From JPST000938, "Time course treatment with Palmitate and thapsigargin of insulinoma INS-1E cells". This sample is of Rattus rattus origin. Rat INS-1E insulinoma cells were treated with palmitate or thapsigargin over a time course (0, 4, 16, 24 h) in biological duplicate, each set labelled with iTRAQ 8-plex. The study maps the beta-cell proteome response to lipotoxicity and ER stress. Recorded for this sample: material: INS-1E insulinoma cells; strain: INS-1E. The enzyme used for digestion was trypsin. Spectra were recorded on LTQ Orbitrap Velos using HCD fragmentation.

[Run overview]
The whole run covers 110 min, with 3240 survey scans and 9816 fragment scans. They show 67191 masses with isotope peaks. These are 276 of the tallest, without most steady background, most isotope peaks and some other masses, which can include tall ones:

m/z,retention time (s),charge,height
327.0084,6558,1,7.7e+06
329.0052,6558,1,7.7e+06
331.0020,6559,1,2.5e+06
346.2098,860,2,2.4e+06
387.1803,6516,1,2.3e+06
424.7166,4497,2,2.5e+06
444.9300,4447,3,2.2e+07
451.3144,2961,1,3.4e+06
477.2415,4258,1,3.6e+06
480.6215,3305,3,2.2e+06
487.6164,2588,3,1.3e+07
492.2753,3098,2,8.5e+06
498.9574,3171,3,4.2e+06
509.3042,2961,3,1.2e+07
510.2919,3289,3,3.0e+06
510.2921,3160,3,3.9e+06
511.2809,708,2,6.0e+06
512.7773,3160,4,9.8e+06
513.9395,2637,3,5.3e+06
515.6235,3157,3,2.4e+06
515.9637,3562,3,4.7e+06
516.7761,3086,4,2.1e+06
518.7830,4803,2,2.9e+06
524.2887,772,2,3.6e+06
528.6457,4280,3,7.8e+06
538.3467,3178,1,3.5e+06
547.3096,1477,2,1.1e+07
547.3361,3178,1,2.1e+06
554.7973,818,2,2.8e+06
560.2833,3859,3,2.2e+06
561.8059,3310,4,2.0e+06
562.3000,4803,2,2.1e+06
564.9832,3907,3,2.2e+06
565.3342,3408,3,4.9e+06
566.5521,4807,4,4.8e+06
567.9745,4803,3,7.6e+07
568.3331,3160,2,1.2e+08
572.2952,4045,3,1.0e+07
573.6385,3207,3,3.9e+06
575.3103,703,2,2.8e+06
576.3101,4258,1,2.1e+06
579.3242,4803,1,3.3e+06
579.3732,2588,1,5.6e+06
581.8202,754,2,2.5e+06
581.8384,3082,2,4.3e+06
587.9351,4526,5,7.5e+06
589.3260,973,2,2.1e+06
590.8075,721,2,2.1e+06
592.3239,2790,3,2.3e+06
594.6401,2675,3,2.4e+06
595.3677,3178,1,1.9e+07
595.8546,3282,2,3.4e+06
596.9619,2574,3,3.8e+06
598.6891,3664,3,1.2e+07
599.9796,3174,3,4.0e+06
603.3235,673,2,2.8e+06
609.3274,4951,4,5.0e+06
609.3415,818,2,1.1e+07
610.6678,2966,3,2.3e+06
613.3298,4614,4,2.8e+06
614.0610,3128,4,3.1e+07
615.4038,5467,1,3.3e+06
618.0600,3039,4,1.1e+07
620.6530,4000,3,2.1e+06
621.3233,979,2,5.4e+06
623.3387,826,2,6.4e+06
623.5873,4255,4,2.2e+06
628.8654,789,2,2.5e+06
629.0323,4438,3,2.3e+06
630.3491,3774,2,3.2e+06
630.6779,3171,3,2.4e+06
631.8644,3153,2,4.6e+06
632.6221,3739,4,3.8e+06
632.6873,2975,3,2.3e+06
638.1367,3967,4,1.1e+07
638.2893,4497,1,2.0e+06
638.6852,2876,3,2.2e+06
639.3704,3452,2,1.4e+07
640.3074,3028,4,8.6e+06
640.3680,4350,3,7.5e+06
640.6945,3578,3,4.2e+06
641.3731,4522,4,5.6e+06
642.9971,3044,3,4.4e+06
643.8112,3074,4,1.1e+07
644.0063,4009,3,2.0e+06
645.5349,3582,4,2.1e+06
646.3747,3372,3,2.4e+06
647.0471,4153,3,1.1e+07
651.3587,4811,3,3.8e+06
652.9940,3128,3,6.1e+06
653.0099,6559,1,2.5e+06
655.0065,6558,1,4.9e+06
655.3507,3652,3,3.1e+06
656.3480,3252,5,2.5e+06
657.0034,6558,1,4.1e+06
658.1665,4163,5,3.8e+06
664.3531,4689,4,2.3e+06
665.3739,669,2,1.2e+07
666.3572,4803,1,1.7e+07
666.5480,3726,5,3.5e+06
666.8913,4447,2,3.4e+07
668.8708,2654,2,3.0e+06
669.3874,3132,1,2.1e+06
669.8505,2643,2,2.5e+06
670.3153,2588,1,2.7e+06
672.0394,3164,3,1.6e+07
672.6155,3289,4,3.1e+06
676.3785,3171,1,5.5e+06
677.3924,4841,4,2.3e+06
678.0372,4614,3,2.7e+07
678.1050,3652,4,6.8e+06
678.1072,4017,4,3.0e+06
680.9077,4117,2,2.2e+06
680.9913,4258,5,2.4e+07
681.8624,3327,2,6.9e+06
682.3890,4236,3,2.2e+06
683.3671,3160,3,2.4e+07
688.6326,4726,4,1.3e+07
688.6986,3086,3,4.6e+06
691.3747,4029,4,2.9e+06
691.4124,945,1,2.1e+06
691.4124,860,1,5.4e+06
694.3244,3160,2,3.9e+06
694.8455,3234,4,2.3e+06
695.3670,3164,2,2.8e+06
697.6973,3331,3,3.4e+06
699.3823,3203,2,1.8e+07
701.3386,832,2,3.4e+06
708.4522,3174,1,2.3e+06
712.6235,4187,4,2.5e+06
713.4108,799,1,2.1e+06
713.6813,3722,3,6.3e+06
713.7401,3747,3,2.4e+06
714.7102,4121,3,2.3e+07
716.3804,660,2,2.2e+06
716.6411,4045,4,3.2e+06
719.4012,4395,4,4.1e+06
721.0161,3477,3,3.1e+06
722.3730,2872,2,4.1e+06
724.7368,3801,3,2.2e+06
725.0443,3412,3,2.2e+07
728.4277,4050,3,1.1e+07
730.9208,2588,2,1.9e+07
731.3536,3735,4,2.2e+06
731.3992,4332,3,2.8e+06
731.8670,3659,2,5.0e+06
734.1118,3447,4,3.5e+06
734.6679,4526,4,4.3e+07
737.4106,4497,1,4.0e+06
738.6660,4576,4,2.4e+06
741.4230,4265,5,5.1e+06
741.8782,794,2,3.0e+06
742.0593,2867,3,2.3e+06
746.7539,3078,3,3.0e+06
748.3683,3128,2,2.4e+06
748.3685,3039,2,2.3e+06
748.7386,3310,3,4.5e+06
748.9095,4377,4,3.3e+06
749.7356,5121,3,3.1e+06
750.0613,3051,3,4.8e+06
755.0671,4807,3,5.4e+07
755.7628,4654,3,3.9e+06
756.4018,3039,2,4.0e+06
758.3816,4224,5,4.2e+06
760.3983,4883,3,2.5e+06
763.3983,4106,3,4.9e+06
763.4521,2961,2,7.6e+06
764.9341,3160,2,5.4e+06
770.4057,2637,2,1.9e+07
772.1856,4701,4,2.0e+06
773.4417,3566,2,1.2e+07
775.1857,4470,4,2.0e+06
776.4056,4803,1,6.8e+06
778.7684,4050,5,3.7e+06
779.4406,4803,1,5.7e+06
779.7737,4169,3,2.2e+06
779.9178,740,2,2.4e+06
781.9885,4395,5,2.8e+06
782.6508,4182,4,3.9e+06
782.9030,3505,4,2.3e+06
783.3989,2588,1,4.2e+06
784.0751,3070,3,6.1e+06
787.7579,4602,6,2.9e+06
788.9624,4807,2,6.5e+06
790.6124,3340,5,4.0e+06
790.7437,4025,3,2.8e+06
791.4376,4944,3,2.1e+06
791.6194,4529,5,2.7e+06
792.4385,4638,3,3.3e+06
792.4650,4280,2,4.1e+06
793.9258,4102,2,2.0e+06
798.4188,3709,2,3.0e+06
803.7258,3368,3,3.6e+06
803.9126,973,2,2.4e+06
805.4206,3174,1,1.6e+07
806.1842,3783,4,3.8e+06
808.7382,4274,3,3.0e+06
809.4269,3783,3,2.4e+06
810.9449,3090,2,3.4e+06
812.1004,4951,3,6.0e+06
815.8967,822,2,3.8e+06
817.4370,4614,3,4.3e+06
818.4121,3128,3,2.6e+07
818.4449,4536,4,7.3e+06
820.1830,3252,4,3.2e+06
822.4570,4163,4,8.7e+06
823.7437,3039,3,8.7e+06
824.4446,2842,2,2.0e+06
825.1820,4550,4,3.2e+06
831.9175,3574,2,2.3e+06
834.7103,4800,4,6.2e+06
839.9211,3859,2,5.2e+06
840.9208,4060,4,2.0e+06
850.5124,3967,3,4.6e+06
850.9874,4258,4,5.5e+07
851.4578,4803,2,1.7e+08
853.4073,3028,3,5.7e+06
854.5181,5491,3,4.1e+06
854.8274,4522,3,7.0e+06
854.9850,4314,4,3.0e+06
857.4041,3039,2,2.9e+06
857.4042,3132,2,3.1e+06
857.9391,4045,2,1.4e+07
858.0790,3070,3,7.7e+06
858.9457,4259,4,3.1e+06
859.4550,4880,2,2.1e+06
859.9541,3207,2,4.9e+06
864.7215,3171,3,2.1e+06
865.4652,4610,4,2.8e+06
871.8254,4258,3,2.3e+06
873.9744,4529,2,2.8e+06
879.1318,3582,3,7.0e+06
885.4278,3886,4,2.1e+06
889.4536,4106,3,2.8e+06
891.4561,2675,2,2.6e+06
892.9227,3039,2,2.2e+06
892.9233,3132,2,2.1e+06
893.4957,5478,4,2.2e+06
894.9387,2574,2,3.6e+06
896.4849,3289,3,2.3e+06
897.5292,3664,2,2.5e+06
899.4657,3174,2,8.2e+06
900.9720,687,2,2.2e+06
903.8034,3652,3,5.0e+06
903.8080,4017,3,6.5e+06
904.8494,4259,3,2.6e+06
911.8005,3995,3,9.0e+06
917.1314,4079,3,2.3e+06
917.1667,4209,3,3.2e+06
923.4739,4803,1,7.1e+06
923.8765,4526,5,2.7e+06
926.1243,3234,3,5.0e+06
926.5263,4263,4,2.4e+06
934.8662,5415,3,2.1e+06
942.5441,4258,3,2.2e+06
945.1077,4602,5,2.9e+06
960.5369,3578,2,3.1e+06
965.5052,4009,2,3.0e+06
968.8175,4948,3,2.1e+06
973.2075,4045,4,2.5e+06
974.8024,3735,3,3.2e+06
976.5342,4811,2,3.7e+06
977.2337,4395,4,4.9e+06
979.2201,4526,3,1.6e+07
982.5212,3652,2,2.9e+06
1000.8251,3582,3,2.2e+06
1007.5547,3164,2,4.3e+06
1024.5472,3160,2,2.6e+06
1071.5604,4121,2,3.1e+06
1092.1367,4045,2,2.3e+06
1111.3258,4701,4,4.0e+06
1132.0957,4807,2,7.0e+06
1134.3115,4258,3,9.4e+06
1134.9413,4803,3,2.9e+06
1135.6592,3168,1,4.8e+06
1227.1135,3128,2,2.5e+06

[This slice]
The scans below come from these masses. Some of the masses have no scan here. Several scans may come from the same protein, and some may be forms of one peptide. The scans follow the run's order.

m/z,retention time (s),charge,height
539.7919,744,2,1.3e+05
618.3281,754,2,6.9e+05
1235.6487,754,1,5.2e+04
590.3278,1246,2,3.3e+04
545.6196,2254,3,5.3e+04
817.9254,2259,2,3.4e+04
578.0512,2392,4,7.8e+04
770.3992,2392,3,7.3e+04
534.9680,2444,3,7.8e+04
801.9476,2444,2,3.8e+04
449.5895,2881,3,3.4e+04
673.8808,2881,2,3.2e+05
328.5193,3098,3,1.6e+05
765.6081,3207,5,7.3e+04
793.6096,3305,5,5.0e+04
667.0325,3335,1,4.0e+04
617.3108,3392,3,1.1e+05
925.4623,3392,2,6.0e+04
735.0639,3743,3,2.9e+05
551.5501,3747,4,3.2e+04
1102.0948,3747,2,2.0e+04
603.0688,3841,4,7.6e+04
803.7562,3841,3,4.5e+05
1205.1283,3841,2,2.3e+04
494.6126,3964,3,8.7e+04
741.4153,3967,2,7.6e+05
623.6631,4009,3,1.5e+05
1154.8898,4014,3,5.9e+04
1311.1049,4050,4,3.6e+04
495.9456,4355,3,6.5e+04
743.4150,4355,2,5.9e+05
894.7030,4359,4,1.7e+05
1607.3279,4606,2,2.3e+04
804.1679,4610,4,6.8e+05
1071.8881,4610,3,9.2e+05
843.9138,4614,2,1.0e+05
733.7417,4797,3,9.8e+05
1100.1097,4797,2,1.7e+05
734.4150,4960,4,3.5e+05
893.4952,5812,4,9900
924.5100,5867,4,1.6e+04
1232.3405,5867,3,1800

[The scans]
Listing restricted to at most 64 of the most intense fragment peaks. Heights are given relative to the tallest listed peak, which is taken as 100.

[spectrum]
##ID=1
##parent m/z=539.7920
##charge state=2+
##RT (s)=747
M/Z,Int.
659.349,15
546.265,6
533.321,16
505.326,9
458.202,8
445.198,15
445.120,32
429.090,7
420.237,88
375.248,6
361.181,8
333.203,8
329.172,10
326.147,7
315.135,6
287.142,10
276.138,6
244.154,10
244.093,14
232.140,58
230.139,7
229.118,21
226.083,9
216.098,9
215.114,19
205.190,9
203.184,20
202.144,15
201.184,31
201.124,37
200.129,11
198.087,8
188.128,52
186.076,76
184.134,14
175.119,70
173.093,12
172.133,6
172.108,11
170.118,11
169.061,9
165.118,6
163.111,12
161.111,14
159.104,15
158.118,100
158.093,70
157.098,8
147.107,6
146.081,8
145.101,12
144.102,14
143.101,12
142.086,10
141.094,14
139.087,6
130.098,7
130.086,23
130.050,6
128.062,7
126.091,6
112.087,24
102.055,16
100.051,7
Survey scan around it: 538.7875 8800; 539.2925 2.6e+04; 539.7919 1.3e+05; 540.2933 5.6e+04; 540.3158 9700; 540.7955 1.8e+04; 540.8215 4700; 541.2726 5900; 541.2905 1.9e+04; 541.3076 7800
Peptide: [iTRAQ8plex]-DLANEGR (85%)
Identified fragments:
175.119	y1
232.140	y2
361.181	y3
546.265	y5
659.349	y6
420.237	b1
533.321	b2
158.093	y1-NH3
215.114	y2-NH3
458.202	y4-NH3
505.326	a2
315.135	int ANE
102.055	imm(E)
112.087	imm(R-NH3)

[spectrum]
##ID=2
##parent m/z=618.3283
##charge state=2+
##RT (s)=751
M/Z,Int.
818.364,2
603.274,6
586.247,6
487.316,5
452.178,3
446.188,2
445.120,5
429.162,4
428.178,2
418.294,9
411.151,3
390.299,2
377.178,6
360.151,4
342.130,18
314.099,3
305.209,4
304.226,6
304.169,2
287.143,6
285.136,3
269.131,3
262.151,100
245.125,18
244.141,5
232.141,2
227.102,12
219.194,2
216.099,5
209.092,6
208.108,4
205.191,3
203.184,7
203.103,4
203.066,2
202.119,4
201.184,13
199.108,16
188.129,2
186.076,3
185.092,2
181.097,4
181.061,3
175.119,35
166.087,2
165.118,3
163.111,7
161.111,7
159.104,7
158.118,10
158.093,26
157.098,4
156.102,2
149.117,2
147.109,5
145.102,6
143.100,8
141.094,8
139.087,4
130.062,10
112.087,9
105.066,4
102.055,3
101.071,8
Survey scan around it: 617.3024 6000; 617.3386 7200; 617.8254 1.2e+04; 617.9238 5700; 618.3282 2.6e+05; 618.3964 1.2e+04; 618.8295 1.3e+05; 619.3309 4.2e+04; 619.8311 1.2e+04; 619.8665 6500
Peptide: [iTRAQ8plex]-ISQPEDSR (99%)
Identified fragments:
175.119	y1
262.151	y2
377.178	y3
603.274	y5
818.364	y7
418.294	b1
158.093	y1-NH3
244.141	y2-H2O
245.125	y2-NH3
360.151	y3-NH3
586.247	y5-NH3
487.316	b2-H2O
390.299	a1
199.108	int PE-CO
203.066	int DS
209.092	int PE-H2O
216.099	int SQ
227.102	int PE
342.130	int PED
429.162	int PEDS
101.071	imm(Q)
102.055	imm(E)
112.087	imm(R-NH3)
305.209	cleaved tag

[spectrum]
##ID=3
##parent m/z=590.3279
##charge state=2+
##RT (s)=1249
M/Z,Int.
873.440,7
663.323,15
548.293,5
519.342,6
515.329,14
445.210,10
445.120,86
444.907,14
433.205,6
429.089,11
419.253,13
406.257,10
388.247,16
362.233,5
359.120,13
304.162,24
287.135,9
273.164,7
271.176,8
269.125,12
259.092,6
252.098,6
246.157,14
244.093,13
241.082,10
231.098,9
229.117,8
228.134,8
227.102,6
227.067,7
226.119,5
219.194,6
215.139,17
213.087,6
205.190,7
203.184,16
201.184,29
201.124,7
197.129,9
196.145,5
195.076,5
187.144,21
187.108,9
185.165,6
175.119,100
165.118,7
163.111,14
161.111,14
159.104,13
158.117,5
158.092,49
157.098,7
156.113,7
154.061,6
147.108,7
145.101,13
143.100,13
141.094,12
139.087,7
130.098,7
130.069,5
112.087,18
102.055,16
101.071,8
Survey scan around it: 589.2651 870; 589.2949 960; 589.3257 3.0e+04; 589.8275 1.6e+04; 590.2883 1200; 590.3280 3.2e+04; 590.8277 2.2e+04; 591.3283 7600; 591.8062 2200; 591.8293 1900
Peptide: [iTRAQ8plex]-TLVEEER (99%)
Identified fragments:
175.119	y1
304.162	y2
433.205	y3
406.257	b1
519.342	b2
158.092	y1-NH3
287.135	y2-NH3
102.055	imm(E)
112.087	imm(R-NH3)

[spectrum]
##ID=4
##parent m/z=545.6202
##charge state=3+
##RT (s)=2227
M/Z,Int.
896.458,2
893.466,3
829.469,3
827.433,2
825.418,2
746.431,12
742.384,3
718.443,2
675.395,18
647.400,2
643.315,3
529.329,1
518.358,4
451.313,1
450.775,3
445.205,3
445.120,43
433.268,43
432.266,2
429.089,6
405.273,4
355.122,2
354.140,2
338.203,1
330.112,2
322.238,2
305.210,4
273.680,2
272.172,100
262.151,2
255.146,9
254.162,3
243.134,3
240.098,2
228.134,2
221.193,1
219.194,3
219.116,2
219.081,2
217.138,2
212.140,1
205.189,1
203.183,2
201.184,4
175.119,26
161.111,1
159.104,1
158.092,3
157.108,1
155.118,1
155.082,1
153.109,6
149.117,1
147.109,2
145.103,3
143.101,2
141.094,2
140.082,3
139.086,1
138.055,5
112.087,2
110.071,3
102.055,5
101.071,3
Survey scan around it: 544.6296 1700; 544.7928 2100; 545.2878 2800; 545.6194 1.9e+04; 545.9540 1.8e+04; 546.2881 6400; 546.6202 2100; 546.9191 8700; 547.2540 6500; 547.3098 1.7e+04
Peptide: [iTRAQ8plex]-QLEAM[Oxidation]VQQDPR (99%)
Identified fragments:
175.119	y1
272.172	y2
643.315	y5
742.384	y6
445.205	y7 2+
433.268	b1
675.395	b3
746.431	b4
893.466	b5
157.108	y1-H2O
158.092	y1-NH3
254.162	y2-H2O
255.146	y2-NH3
825.418	y7-CH4SO
896.458	y8-CH4SO
529.329	b2-NH3
829.469	b5-CH4SO
405.273	a1
518.358	a2
647.400	a3
718.443	a4
219.081	int AM[Oxidation]
228.134	int VQ
243.134	int LE
101.071	imm(Q)
102.055	imm(E)
112.087	imm(R-NH3)
305.210	cleaved tag

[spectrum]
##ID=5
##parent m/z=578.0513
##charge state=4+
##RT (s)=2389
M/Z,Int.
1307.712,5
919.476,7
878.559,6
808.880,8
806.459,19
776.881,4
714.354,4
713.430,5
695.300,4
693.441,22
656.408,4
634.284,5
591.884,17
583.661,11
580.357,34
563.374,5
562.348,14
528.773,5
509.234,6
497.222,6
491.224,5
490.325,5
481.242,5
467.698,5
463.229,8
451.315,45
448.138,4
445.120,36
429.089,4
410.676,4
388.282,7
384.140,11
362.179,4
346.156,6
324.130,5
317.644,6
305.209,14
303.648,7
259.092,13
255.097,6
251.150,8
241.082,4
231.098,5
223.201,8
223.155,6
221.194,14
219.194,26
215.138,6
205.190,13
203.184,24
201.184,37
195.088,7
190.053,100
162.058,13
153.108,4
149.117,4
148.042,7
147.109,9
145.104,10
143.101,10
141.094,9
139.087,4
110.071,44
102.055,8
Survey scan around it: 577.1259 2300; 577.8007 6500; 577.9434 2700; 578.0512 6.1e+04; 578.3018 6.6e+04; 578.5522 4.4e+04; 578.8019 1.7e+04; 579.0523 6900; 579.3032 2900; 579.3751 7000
Peptide: [Acetyl]-M[Oxidation]EELHGENEGK[iTRAQ8plex]LEK[iTRAQ8plex] (99%)
Identified fragments:
451.315	y1
580.357	y2
693.441	y3
563.374	y4 2+
591.884	y5 2+
656.408	y6 2+
713.430	y7 2+
806.459	y9 2+
583.661	y10 3+
190.053	b1
448.138	b3
808.880	b11 2+
562.348	y2-H2O
255.097	b2-CH4SO
384.140	b3-CH4SO
497.222	b4-CH4SO
634.284	b5-CH4SO
162.058	a1
195.088	int HG
223.155	int LH-CO
231.098	int EE-CO
241.082	int EE-H2O
251.150	int LH
259.092	int EE
324.130	int HGE
490.325	int GK[iTRAQ8plex]
509.234	int EELH
102.055	imm(E)
110.071	imm(H)
305.209	cleaved tag

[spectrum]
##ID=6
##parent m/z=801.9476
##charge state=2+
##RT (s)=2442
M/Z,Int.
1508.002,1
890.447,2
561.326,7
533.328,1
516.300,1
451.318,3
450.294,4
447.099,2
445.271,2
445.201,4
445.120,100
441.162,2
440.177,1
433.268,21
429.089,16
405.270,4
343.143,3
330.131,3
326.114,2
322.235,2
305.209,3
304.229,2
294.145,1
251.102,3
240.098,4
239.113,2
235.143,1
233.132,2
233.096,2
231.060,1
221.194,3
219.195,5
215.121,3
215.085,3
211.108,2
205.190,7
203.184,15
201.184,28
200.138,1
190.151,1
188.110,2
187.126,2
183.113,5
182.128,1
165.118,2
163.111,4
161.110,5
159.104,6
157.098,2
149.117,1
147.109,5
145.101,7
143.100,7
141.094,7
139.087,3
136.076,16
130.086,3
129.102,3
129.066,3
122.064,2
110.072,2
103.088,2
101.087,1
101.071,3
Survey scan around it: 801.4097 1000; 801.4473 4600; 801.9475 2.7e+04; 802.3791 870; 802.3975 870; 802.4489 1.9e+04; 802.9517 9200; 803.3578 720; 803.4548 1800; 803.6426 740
Peptide: [iTRAQ8plex]-QQVDDYVK[iTRAQ8plex] (90%)
Identified fragments:
451.318	y1
433.268	b1
561.326	b2
890.447	b5
405.270	a1
533.328	a2
101.071	imm(Q)
136.076	imm(Y)
305.209	cleaved tag

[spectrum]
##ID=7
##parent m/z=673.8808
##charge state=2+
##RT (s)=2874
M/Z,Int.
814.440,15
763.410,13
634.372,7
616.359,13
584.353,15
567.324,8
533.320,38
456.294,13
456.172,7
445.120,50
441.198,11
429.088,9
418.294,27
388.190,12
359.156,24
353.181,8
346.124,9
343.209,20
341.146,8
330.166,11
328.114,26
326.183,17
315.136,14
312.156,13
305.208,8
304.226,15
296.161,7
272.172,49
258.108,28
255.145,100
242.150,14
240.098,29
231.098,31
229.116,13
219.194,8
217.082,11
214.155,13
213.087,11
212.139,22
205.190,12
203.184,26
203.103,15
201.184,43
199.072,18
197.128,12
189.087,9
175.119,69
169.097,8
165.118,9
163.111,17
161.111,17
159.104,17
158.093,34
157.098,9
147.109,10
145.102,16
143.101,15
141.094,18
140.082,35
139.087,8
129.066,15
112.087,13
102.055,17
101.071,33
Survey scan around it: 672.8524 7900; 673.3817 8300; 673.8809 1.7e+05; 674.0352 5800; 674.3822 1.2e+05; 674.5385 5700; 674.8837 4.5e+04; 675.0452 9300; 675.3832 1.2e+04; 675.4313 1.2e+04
Peptide: [iTRAQ8plex]-LDTEQLAPR (99%)
Identified fragments:
175.119	y1
272.172	y2
343.209	y3
456.294	y4
584.353	y5
814.440	y7
418.294	b1
533.320	b2
634.372	b3
763.410	b4
158.093	y1-NH3
255.145	y2-NH3
326.183	y3-NH3
567.324	y5-NH3
616.359	b3-H2O
328.114	int DTE-H2O
341.146	int TEQ-H2O
346.124	int DTE
359.156	int TEQ
101.071	imm(Q)
102.055	imm(E)
112.087	imm(R-NH3)
305.208	cleaved tag

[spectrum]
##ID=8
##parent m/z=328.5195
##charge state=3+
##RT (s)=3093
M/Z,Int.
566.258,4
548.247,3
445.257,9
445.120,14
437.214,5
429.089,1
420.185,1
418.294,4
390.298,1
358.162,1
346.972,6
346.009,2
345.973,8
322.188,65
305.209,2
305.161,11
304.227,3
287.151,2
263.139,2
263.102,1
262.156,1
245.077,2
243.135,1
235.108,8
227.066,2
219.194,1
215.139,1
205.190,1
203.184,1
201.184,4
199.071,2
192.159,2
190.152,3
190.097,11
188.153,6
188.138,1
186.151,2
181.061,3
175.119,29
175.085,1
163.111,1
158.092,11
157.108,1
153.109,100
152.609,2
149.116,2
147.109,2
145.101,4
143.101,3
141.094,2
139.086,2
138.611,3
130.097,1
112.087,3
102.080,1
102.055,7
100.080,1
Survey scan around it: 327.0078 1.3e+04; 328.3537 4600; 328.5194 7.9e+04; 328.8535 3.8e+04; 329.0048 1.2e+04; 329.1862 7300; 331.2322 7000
Peptide: unassigned

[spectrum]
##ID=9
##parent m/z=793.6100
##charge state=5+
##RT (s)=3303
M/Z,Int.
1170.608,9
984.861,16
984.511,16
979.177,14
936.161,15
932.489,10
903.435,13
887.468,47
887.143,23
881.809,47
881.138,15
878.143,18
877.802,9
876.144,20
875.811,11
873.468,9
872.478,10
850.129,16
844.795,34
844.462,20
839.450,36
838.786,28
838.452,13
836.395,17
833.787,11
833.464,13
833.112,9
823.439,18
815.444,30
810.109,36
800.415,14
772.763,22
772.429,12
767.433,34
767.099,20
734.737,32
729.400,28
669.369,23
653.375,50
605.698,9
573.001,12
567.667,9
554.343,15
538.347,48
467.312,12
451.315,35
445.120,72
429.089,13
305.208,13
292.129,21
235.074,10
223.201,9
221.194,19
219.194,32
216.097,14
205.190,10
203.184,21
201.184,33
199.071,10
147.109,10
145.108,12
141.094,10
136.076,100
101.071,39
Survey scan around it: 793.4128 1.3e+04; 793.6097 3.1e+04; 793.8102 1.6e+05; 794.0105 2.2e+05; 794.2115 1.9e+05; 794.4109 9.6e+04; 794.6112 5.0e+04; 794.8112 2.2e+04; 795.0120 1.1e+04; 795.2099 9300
Peptide: unidentified

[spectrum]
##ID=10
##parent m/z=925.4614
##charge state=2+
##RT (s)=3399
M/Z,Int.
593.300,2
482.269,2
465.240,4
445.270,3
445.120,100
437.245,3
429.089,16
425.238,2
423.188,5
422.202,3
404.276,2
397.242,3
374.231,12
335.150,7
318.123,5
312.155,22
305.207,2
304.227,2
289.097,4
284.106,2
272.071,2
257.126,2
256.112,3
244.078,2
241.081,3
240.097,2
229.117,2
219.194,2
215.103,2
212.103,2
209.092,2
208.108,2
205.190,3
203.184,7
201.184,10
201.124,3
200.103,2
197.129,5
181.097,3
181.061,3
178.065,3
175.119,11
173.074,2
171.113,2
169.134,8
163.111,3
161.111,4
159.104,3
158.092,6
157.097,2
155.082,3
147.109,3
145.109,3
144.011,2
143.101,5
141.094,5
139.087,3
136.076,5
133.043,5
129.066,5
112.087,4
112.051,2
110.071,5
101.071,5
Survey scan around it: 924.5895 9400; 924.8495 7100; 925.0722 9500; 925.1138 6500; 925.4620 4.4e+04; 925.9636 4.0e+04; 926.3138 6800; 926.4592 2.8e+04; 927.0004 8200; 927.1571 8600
Peptide: [iTRAQ8plex]-C[Carbamidomethyl]QPVDLLGAQEC[Carbamidomethyl]R (90%)
Identified fragments:
175.119	y1
335.150	y2
465.240	b1
593.300	b2
158.092	y1-NH3
318.123	y2-NH3
437.245	a1
101.071	imm(Q)
112.087	imm(R-NH3)
133.043	imm(C(cam))

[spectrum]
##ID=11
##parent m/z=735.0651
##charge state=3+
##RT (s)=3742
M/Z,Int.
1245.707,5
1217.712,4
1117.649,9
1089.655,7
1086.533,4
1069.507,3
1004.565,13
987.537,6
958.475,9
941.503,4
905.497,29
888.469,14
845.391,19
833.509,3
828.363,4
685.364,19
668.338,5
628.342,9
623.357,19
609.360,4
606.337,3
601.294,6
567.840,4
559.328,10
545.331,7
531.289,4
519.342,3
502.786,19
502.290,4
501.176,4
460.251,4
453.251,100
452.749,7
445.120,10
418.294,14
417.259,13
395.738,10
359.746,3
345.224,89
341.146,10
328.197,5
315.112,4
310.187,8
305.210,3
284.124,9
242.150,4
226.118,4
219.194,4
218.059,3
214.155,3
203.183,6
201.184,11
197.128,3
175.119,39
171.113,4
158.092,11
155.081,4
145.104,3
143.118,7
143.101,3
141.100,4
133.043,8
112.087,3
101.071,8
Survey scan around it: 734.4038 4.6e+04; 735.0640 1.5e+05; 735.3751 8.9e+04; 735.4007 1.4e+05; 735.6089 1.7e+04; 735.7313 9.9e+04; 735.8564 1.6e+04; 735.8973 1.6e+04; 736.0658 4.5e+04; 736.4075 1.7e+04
Peptide: [iTRAQ8plex]-LTRDDVIQIC[Carbamidomethyl]GPADGIR (99%)
Identified fragments:
175.119	y1
345.224	y3
460.251	y4
531.289	y5
628.342	y6
685.364	y7
845.391	y8
958.475	y9
1086.533	y10
418.294	b1
519.342	b2
395.738	b4 2+
905.497	b5
453.251	b5 2+
1004.565	b6
502.786	b6 2+
1117.649	b7
559.328	b7 2+
1245.707	b8
623.357	b8 2+
158.092	y1-NH3
328.197	y3-NH3
668.338	y7-NH3
828.363	y8-NH3
1069.507	y10-NH3
888.469	b5-NH3
987.537	b6-NH3
1089.655	a7
1217.712	a8
143.118	int GI-CO
155.081	int GP
171.113	int GI
214.155	int IQ-CO
218.059	int C[Carbamidomethyl]G
226.118	int GPA
242.150	int IQ
284.124	int PAD
315.112	int C[Carbamidomethyl]GP
341.146	int GPAD
101.071	imm(Q)
112.087	imm(R-NH3)
133.043	imm(C(cam))
305.210	cleaved tag

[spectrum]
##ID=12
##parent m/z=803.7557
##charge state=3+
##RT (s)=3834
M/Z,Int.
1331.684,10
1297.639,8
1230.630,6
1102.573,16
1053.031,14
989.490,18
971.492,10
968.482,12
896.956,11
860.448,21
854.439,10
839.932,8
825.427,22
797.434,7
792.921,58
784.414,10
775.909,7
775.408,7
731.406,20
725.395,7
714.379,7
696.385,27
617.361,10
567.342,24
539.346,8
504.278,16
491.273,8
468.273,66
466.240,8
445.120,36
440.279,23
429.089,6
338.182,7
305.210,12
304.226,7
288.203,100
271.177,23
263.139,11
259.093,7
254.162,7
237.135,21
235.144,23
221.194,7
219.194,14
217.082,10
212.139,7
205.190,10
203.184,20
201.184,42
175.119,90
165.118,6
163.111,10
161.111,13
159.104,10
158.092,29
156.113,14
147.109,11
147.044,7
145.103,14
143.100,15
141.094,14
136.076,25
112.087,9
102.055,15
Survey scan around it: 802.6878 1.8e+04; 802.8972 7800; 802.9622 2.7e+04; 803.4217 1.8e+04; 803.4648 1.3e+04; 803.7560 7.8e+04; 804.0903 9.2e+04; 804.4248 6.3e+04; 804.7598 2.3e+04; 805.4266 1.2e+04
Peptide: [iTRAQ8plex]-YVEEPRTQLEENISELR (99%)
Identified fragments:
175.119	y1
288.203	y2
504.278	y4
617.361	y5
731.406	y6
860.448	y7
989.490	y8
1102.573	y9
1230.630	y10
1331.684	y11
792.921	y13 2+
971.492	y16 2+
468.273	b1
567.342	b2
696.385	b3
825.427	b4
775.408	b10 2+
839.932	b11 2+
896.956	b12 2+
158.092	y1-NH3
271.177	y2-NH3
714.379	y6-NH3
784.414	y13-NH3 2+
1053.031	b15-NH3 2+
440.279	a1
539.346	a2
797.434	a4
217.082	int SE
254.162	int PR
259.093	int EE
725.395	int PRTQLE
102.055	imm(E)
112.087	imm(R-NH3)
136.076	imm(Y)
305.210	cleaved tag
775.909	b10 2+ isotope

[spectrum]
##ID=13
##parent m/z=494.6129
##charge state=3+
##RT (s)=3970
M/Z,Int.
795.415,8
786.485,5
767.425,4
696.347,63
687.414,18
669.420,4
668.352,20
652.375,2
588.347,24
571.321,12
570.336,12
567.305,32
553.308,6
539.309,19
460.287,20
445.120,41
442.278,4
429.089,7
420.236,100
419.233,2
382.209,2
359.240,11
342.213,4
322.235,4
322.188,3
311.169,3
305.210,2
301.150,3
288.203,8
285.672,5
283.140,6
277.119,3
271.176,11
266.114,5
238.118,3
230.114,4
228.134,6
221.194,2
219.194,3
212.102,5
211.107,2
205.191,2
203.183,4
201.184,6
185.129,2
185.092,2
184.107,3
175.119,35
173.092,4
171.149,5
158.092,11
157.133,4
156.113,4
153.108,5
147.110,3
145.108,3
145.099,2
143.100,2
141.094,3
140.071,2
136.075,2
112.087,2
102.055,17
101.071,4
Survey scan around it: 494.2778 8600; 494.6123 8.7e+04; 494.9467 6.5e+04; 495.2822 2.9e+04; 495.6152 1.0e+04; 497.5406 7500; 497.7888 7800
Peptide: [iTRAQ8plex]-DFEVVQTALR (99%)
Identified fragments:
175.119	y1
288.203	y2
359.240	y3
460.287	y4
588.347	y5
687.414	y6
786.485	y7
420.236	b1
567.305	b2
696.347	b3
795.415	b4
158.092	y1-NH3
271.176	y2-NH3
342.213	y3-NH3
442.278	y4-H2O
570.336	y5-H2O
571.321	y5-NH3
285.672	y5-H2O 2+
539.309	a2
668.352	a3
767.425	a4
145.099	int TA-CO
157.133	int AL-CO
173.092	int TA
185.129	int AL
212.102	int QT-H2O
228.134	int VQ
230.114	int QT
277.119	int FE
283.140	int QTA-H2O
301.150	int QTA
101.071	imm(Q)
102.055	imm(E)
112.087	imm(R-NH3)
305.210	cleaved tag

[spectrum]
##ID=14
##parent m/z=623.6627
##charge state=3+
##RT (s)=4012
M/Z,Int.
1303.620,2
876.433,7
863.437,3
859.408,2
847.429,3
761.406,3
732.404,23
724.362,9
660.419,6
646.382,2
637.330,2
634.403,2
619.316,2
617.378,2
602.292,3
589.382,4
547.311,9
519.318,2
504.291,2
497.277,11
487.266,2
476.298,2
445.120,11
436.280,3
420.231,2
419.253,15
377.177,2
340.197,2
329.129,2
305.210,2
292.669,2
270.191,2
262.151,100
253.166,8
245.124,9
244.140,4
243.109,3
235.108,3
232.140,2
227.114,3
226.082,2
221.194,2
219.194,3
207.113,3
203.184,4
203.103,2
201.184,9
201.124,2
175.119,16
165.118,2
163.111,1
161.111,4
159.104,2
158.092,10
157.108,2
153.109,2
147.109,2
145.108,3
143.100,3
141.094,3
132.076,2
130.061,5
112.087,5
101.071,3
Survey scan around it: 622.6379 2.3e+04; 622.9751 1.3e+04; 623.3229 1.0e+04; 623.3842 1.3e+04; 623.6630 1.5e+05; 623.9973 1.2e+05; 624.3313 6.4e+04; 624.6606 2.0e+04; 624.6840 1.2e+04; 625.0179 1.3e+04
Peptide: [iTRAQ8plex]-NQVDDIRSFLDSR (99%)
Identified fragments:
175.119	y1
262.151	y2
377.177	y3
637.330	y5
724.362	y6
497.277	y8 2+
419.253	b1
547.311	b2
646.382	b3
761.406	b4
876.433	b5
157.108	y1-H2O
158.092	y1-NH3
244.140	y2-H2O
245.124	y2-NH3
619.316	y5-H2O
863.437	y7-NH3
859.408	b5-NH3
519.318	a2
207.113	int SF-CO
235.108	int SF
270.191	int IR
504.291	int IRSF
101.071	imm(Q)
112.087	imm(R-NH3)
305.210	cleaved tag

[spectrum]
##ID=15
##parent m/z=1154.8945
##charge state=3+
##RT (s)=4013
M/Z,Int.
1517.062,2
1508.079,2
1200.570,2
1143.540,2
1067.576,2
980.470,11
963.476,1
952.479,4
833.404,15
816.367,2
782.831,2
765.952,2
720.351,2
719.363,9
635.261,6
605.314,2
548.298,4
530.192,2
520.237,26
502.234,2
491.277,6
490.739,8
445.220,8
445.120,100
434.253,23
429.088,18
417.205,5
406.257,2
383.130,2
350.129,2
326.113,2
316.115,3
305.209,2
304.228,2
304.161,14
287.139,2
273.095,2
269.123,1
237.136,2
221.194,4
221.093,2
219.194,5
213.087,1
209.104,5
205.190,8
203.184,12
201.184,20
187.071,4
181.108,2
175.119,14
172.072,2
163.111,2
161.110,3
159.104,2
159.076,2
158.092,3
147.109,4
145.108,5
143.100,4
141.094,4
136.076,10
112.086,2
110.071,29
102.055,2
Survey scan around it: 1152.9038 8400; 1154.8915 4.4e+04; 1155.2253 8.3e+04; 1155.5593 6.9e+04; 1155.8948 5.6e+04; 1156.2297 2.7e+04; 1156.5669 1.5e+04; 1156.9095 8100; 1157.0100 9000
Peptide: [iTRAQ8plex]-EGGGNNFYGEEM[Oxidation]VHALEQLK[iTRAQ8plex]DSEER (99%)
Identified fragments:
175.119	y1
304.161	y2
520.237	y4
635.261	y5
1067.576	y6
434.253	b1
491.277	b2
548.298	b3
605.314	b4
719.363	b5
833.404	b6
980.470	b7
1143.540	b8
1200.570	b9
158.092	y1-NH3
287.139	y2-NH3
502.234	y4-H2O
816.367	b6-NH3
406.257	a1
952.479	a7
159.076	int GE-CO
172.072	int GN
181.108	int HA-CO
187.071	int GE
209.104	int HA
221.093	int YG
237.136	int VH
316.115	int GEE
350.129	int YGE
102.055	imm(E)
110.071	imm(H)
112.086	imm(R-NH3)
136.076	imm(Y)
305.209	cleaved tag

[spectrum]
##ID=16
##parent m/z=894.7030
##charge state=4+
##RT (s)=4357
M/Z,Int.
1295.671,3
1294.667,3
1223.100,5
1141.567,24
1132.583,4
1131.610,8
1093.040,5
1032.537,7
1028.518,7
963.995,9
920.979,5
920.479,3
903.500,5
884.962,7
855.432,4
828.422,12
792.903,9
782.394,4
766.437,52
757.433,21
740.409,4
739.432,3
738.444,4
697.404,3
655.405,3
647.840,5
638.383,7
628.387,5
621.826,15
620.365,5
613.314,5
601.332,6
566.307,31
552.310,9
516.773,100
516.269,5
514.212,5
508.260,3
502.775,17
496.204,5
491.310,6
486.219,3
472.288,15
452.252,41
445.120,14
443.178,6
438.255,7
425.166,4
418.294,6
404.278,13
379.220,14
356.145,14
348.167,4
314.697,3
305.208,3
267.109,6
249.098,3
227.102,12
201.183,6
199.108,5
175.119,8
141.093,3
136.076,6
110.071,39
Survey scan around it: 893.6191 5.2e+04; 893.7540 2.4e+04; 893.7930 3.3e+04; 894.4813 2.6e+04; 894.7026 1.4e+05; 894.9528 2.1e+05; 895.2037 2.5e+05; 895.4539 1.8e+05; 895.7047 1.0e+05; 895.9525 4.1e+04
Peptide: [iTRAQ8plex]-VSFQHEVYPEESAIAGGLDQELDERPLSR (99%)
Identified fragments:
175.119	y1
472.288	y4
628.387	y5
314.697	y5 2+
757.433	y6
379.220	y6 2+
621.826	y10 2+
792.903	y14 2+
828.422	y15 2+
884.962	y16 2+
920.479	y17 2+
963.995	y18 2+
1028.518	y19 2+
1093.040	y20 2+
1141.567	y21 2+
1223.100	y22 2+
404.278	b1
491.310	b2
638.383	b3
766.437	b4
903.500	b5
452.252	b5 2+
1032.537	b6
516.773	b6 2+
1131.610	b7
566.307	b7 2+
1294.667	b8
647.840	b8 2+
740.409	y6-NH3
855.432	y7-NH3
613.314	y10-NH3 2+
620.365	b3-H2O
508.260	b6-NH3 2+
738.444	a4
199.108	int PE-CO
227.102	int PE
249.098	int HE-H2O
267.109	int HE
356.145	int PEE
443.178	int PEES
486.219	int LDQE
514.212	int PEESA
110.071	imm(H)
136.076	imm(Y)
305.208	cleaved tag
920.979	y17 2+ isotope
1295.671	b8 isotope

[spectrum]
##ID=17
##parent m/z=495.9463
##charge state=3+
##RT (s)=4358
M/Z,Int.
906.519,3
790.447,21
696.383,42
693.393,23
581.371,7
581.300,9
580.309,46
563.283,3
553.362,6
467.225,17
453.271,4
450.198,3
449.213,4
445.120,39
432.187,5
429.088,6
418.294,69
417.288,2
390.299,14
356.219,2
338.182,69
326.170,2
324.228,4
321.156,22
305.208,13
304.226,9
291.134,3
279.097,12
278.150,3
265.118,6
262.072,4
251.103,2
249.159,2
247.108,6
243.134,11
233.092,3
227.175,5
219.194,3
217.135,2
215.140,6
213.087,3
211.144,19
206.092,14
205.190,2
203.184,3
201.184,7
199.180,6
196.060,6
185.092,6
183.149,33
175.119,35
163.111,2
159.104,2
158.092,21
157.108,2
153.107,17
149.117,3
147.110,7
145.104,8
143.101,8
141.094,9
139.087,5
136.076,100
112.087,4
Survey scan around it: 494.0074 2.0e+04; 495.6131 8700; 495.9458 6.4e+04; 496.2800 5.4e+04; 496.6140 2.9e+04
Peptide: [iTRAQ8plex]-LYDPLLEYR (99%)
Identified fragments:
175.119	y1
338.182	y2
467.225	y3
580.309	y4
693.393	y5
790.447	y6
418.294	b1
696.383	b3
906.519	b5
157.108	y1-H2O
158.092	y1-NH3
321.156	y2-NH3
449.213	y3-H2O
450.198	y3-NH3
563.283	y4-NH3
390.299	a1
553.362	a2
183.149	int PL-CO
185.092	int DP-CO
199.180	int LL-CO
211.144	int PL
213.087	int DP
215.140	int LE-CO
227.175	int LL
243.134	int LE
251.103	int YD-CO
279.097	int YD
324.228	int PLL
326.170	int DPL
356.219	int LLE
453.271	int PLLE
112.087	imm(R-NH3)
136.076	imm(Y)
305.208	cleaved tag

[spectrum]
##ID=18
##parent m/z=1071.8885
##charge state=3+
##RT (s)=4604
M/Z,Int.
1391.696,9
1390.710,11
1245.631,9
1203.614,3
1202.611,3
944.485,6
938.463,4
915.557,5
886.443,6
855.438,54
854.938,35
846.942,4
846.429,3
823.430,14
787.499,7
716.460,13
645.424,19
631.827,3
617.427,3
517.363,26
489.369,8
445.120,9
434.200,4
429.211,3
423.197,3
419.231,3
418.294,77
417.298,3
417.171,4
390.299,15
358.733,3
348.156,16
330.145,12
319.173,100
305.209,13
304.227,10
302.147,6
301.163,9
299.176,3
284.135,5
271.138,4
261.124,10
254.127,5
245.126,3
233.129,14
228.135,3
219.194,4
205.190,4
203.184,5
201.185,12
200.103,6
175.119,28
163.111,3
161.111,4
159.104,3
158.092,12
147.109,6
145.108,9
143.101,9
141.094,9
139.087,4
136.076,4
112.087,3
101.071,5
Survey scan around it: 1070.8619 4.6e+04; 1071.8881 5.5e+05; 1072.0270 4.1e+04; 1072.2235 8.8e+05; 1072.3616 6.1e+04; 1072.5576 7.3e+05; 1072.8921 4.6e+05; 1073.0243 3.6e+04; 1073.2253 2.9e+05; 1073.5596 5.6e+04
Peptide: [iTRAQ8plex]-LVQAAQM[Oxidation]LQSDPYSVPARDYLIDGSR (99%)
Identified fragments:
175.119	y1
319.173	y3
434.200	y4
823.430	y7
938.463	y8
631.827	y11 2+
854.938	y15 2+
418.294	b1
517.363	b2
645.424	b3
716.460	b4
787.499	b5
915.557	b6
158.092	y1-NH3
245.126	y2-NH3
301.163	y3-H2O
302.147	y3-NH3
417.171	y4-NH3
1245.631	y11-NH3
846.429	y15-NH3 2+
390.299	a1
489.369	a2
617.427	a3
200.103	int QA
228.135	int VQ
233.129	int M[Oxidation]L-CO
261.124	int M[Oxidation]L
271.138	int QAA
299.176	int VQA
330.145	int PYS-H2O
348.156	int PYS
101.071	imm(Q)
112.087	imm(R-NH3)
136.076	imm(Y)
305.209	cleaved tag
846.942	y15-NH3 2+ isotope
855.438	y15 2+ isotope

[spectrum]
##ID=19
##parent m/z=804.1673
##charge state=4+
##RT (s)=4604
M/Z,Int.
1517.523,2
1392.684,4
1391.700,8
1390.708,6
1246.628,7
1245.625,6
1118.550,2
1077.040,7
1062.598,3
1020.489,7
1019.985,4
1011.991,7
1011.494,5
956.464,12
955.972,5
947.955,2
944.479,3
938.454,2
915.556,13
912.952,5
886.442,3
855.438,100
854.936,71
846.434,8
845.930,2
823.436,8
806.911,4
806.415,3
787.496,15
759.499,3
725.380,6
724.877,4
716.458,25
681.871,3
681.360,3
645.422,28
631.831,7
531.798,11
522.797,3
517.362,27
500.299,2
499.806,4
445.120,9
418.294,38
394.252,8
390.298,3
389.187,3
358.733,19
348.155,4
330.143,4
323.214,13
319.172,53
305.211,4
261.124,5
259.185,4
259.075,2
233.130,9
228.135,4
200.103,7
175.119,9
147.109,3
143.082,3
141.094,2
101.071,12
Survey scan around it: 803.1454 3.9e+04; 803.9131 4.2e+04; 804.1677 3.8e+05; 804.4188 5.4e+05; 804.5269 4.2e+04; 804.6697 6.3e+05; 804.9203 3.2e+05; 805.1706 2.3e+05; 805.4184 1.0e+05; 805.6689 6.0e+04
Same neutral mass as scan 18, at another charge and at about the same time. The peaks in common include scan 18's b5, b6, y1, y3, y7, y8, y11 2+ and y15 2+.
Peptide: [iTRAQ8plex]-LVQAAQM[Oxidation]LQSDPYSVPARDYLIDGSR (99%)
Identified fragments:
175.119	y1
319.172	y3
823.436	y7
938.454	y8
631.831	y11 2+
681.360	y12 2+
724.877	y13 2+
806.415	y14 2+
854.936	y15 2+
955.972	y17 2+
1019.985	y18 2+
418.294	b1
517.362	b2
645.422	b3
716.458	b4
787.496	b5
915.556	b6
1062.598	b7
1245.625	y11-NH3
845.930	y15-H2O 2+
846.434	y15-NH3 2+
1011.494	y18-NH3 2+
390.298	a1
759.499	a5
143.082	int AA
200.103	int QA
228.135	int VQ
233.130	int M[Oxidation]L-CO
261.124	int M[Oxidation]L
330.143	int PYS-H2O
348.155	int PYS
389.187	int QM[Oxidation]L
101.071	imm(Q)
305.211	cleaved tag
681.871	y12 2+ isotope
725.380	y13 2+ isotope
806.911	y14 2+ isotope
855.438	y15 2+ isotope
1011.991	y18-NH3 2+ isotope
1020.489	y18 2+ isotope
1246.628	y11-NH3 isotope

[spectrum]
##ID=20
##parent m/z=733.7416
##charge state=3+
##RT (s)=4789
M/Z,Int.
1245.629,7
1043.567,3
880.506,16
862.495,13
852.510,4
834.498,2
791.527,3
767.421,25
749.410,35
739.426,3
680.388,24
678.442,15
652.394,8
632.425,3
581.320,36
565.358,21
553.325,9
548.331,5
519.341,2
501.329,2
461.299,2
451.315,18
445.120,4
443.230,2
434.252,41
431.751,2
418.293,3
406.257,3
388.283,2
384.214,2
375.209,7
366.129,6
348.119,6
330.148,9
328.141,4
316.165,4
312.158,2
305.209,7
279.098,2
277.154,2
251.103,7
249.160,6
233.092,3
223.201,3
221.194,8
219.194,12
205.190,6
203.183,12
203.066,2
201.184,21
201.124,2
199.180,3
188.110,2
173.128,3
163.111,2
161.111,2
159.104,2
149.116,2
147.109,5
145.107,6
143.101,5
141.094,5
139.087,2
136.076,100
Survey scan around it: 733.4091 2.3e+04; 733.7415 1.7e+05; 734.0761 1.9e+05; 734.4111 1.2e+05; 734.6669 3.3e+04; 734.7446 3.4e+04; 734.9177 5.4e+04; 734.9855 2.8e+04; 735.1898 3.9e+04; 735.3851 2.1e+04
Peptide: [iTRAQ8plex]-EFVSLYSDYILNK[iTRAQ8plex] (99%)
Identified fragments:
451.315	y1
565.358	y2
678.442	y3
791.527	y4
434.252	b1
581.320	b2
680.388	b3
767.421	b4
880.506	b5
1043.567	b6
1245.629	b8
548.331	y2-NH3
749.410	b4-H2O
862.495	b5-H2O
406.257	a1
553.325	a2
652.394	a3
739.426	a4
852.510	a5
173.128	int SL-CO
201.124	int SL
203.066	int SD
233.092	int YS-H2O
249.160	int LY-CO
251.103	int YS
277.154	int LY
279.098	int DY
348.119	int YSD-H2O
366.129	int YSD
136.076	imm(Y)
305.209	cleaved tag

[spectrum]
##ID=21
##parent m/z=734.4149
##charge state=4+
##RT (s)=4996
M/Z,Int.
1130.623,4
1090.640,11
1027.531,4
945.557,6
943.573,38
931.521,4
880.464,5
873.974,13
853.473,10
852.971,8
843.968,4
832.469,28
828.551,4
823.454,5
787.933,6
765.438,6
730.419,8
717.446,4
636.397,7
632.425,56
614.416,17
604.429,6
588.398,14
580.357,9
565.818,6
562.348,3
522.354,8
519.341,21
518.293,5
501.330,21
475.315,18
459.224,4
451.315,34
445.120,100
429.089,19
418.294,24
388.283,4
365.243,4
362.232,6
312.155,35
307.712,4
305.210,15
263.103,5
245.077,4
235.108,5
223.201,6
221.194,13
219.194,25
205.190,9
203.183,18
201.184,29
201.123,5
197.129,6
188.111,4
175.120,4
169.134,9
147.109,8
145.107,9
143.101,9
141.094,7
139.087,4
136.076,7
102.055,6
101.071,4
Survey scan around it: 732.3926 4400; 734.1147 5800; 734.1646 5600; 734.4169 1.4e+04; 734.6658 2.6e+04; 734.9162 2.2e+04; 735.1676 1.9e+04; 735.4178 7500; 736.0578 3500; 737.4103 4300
Peptide: unassigned

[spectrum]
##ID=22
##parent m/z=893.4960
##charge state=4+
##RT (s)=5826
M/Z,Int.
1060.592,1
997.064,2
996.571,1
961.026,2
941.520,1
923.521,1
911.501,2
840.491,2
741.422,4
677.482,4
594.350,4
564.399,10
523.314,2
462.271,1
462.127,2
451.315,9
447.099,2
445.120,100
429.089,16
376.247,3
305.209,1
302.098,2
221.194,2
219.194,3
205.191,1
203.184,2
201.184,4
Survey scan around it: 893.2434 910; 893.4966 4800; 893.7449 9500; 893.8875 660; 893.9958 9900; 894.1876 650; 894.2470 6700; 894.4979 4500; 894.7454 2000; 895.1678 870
Peptide: [iTRAQ8plex]-AFAFVTFADDK[iTRAQ8plex]VAQSLC[Carbamidomethyl]GEDLIIK[iTRAQ8plex] (99%)
Identified fragments:
451.315	y1
564.399	y2
677.482	y3
376.247	b1
523.314	b2
594.350	b3
741.422	b4
840.491	b5
941.520	b6
911.501	b11 2+
961.026	b12 2+
1060.592	b14 2+
923.521	b6-H2O
302.098	int ADD
462.127	int C[Carbamidomethyl]GED
305.209	cleaved tag

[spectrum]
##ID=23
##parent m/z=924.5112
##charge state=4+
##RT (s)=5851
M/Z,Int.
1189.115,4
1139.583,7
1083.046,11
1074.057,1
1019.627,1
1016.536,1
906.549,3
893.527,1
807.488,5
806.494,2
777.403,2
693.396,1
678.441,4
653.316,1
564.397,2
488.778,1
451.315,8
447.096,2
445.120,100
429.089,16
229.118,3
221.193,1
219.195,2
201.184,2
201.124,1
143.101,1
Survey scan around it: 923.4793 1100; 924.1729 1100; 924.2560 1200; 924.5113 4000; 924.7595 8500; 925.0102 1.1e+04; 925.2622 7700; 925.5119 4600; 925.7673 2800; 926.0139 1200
Peptide: [iTRAQ8plex]-TLSSLSTSTDAASVVHSTDLVVEAIVENLK[iTRAQ8plex] (90%)
Identified fragments:
451.315	y1
564.397	y2
678.441	y3
807.488	y4
906.549	y5
1019.627	y6
693.396	b4
806.494	b5
893.527	b6
1083.046	b19 2+
1139.583	b20 2+
1189.115	b21 2+
1016.536	b18-H2O 2+
1074.057	b19-H2O 2+

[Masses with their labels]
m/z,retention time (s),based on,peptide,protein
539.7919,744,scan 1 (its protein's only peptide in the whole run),[iTRAQ8plex]-DLANEGR,Svil (rests on one peptide)
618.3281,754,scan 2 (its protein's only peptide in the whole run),[iTRAQ8plex]-ISQPEDSR,Szrd1 (rests on one peptide)
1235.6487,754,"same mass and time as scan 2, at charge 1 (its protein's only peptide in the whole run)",[iTRAQ8plex]-ISQPEDSR,Szrd1 (rests on one peptide)
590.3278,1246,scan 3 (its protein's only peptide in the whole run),[iTRAQ8plex]-TLVEEER,Srcin1 (rests on one peptide)
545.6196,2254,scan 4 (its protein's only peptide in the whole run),[iTRAQ8plex]-QLEAM[Oxidation]VQQDPR,Trappc12 (rests on one peptide)
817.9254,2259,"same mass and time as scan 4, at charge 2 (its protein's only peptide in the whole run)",[iTRAQ8plex]-QLEAM[Oxidation]VQQDPR,Trappc12 (rests on one peptide)
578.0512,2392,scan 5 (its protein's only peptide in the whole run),[Acetyl]-M[Oxidation]EELHGENEGK[iTRAQ8plex]LEK[iTRAQ8plex],Tceal6 (rests on one peptide)
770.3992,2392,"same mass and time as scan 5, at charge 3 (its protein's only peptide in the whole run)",[Acetyl]-M[Oxidation]EELHGENEGK[iTRAQ8plex]LEK[iTRAQ8plex],Tceal6 (rests on one peptide)
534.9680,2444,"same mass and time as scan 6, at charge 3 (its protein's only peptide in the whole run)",[iTRAQ8plex]-QQVDDYVK[iTRAQ8plex],Iqcb1 (rests on one peptide)
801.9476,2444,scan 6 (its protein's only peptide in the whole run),[iTRAQ8plex]-QQVDDYVK[iTRAQ8plex],Iqcb1 (rests on one peptide)
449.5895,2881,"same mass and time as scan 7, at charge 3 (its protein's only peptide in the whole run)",[iTRAQ8plex]-LDTEQLAPR,Tlk2 (rests on one peptide)
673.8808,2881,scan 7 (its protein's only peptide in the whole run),[iTRAQ8plex]-LDTEQLAPR,Tlk2 (rests on one peptide)
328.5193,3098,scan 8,unknown,-
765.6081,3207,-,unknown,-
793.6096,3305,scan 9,unknown,-
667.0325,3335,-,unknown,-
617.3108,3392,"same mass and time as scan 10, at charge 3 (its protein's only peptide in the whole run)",[iTRAQ8plex]-C[Carbamidomethyl]QPVDLLGAQEC[Carbamidomethyl]R,Adam15 (rests on one peptide)
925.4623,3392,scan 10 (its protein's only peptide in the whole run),[iTRAQ8plex]-C[Carbamidomethyl]QPVDLLGAQEC[Carbamidomethyl]R,Adam15 (rests on one peptide)
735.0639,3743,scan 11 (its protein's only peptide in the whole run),[iTRAQ8plex]-LTRDDVIQIC[Carbamidomethyl]GPADGIR,Tfcp2 (rests on one peptide)
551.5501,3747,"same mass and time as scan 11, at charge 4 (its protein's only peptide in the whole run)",[iTRAQ8plex]-LTRDDVIQIC[Carbamidomethyl]GPADGIR,Tfcp2 (rests on one peptide)
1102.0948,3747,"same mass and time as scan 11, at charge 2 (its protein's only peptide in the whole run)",[iTRAQ8plex]-LTRDDVIQIC[Carbamidomethyl]GPADGIR,Tfcp2 (rests on one peptide)
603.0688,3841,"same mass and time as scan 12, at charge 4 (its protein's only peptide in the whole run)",[iTRAQ8plex]-YVEEPRTQLEENISELR,Apoo (rests on one peptide)
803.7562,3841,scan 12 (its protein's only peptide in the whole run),[iTRAQ8plex]-YVEEPRTQLEENISELR,Apoo (rests on one peptide)
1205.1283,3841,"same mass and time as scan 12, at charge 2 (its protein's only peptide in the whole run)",[iTRAQ8plex]-YVEEPRTQLEENISELR,Apoo (rests on one peptide)
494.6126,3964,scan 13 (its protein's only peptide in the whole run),[iTRAQ8plex]-DFEVVQTALR,Ints1 (rests on one peptide)
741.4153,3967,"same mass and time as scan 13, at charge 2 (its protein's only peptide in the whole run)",[iTRAQ8plex]-DFEVVQTALR,Ints1 (rests on one peptide)
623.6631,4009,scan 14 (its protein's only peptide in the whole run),[iTRAQ8plex]-NQVDDIRSFLDSR,Dnajc6 (rests on one peptide)
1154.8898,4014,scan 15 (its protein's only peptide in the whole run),[iTRAQ8plex]-EGGGNNFYGEEM[Oxidation]VHALEQLK[iTRAQ8plex]DSEER,Gss (rests on one peptide)
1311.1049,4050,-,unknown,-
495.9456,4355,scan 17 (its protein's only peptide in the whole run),[iTRAQ8plex]-LYDPLLEYR,Mtmr2 (rests on one peptide)
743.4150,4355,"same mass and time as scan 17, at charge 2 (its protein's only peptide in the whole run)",[iTRAQ8plex]-LYDPLLEYR,Mtmr2 (rests on one peptide)
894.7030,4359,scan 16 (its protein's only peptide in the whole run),[iTRAQ8plex]-VSFQHEVYPEESAIAGGLDQELDERPLSR,Atg2a (rests on one peptide)
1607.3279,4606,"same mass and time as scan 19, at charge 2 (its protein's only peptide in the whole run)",[iTRAQ8plex]-LVQAAQM[Oxidation]LQSDPYSVPARDYLIDGSR,Vcl (rests on one peptide)
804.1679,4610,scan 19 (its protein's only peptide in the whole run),[iTRAQ8plex]-LVQAAQM[Oxidation]LQSDPYSVPARDYLIDGSR,Vcl (rests on one peptide)
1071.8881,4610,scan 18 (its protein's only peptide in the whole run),[iTRAQ8plex]-LVQAAQM[Oxidation]LQSDPYSVPARDYLIDGSR,Vcl (rests on one peptide)
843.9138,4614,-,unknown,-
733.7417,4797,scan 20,[iTRAQ8plex]-EFVSLYSDYILNK[iTRAQ8plex],Ube3a
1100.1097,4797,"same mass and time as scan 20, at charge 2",[iTRAQ8plex]-EFVSLYSDYILNK[iTRAQ8plex],Ube3a
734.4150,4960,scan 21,unknown,-
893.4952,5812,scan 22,[iTRAQ8plex]-AFAFVTFADDK[iTRAQ8plex]VAQSLC[Carbamidomethyl]GEDLIIK[iTRAQ8plex],Tardbp
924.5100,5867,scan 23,[iTRAQ8plex]-TLSSLSTSTDAASVVHSTDLVVEAIVENLK[iTRAQ8plex],Hadh
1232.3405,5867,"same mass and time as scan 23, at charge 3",[iTRAQ8plex]-TLSSLSTSTDAASVVHSTDLVVEAIVENLK[iTRAQ8plex],Hadh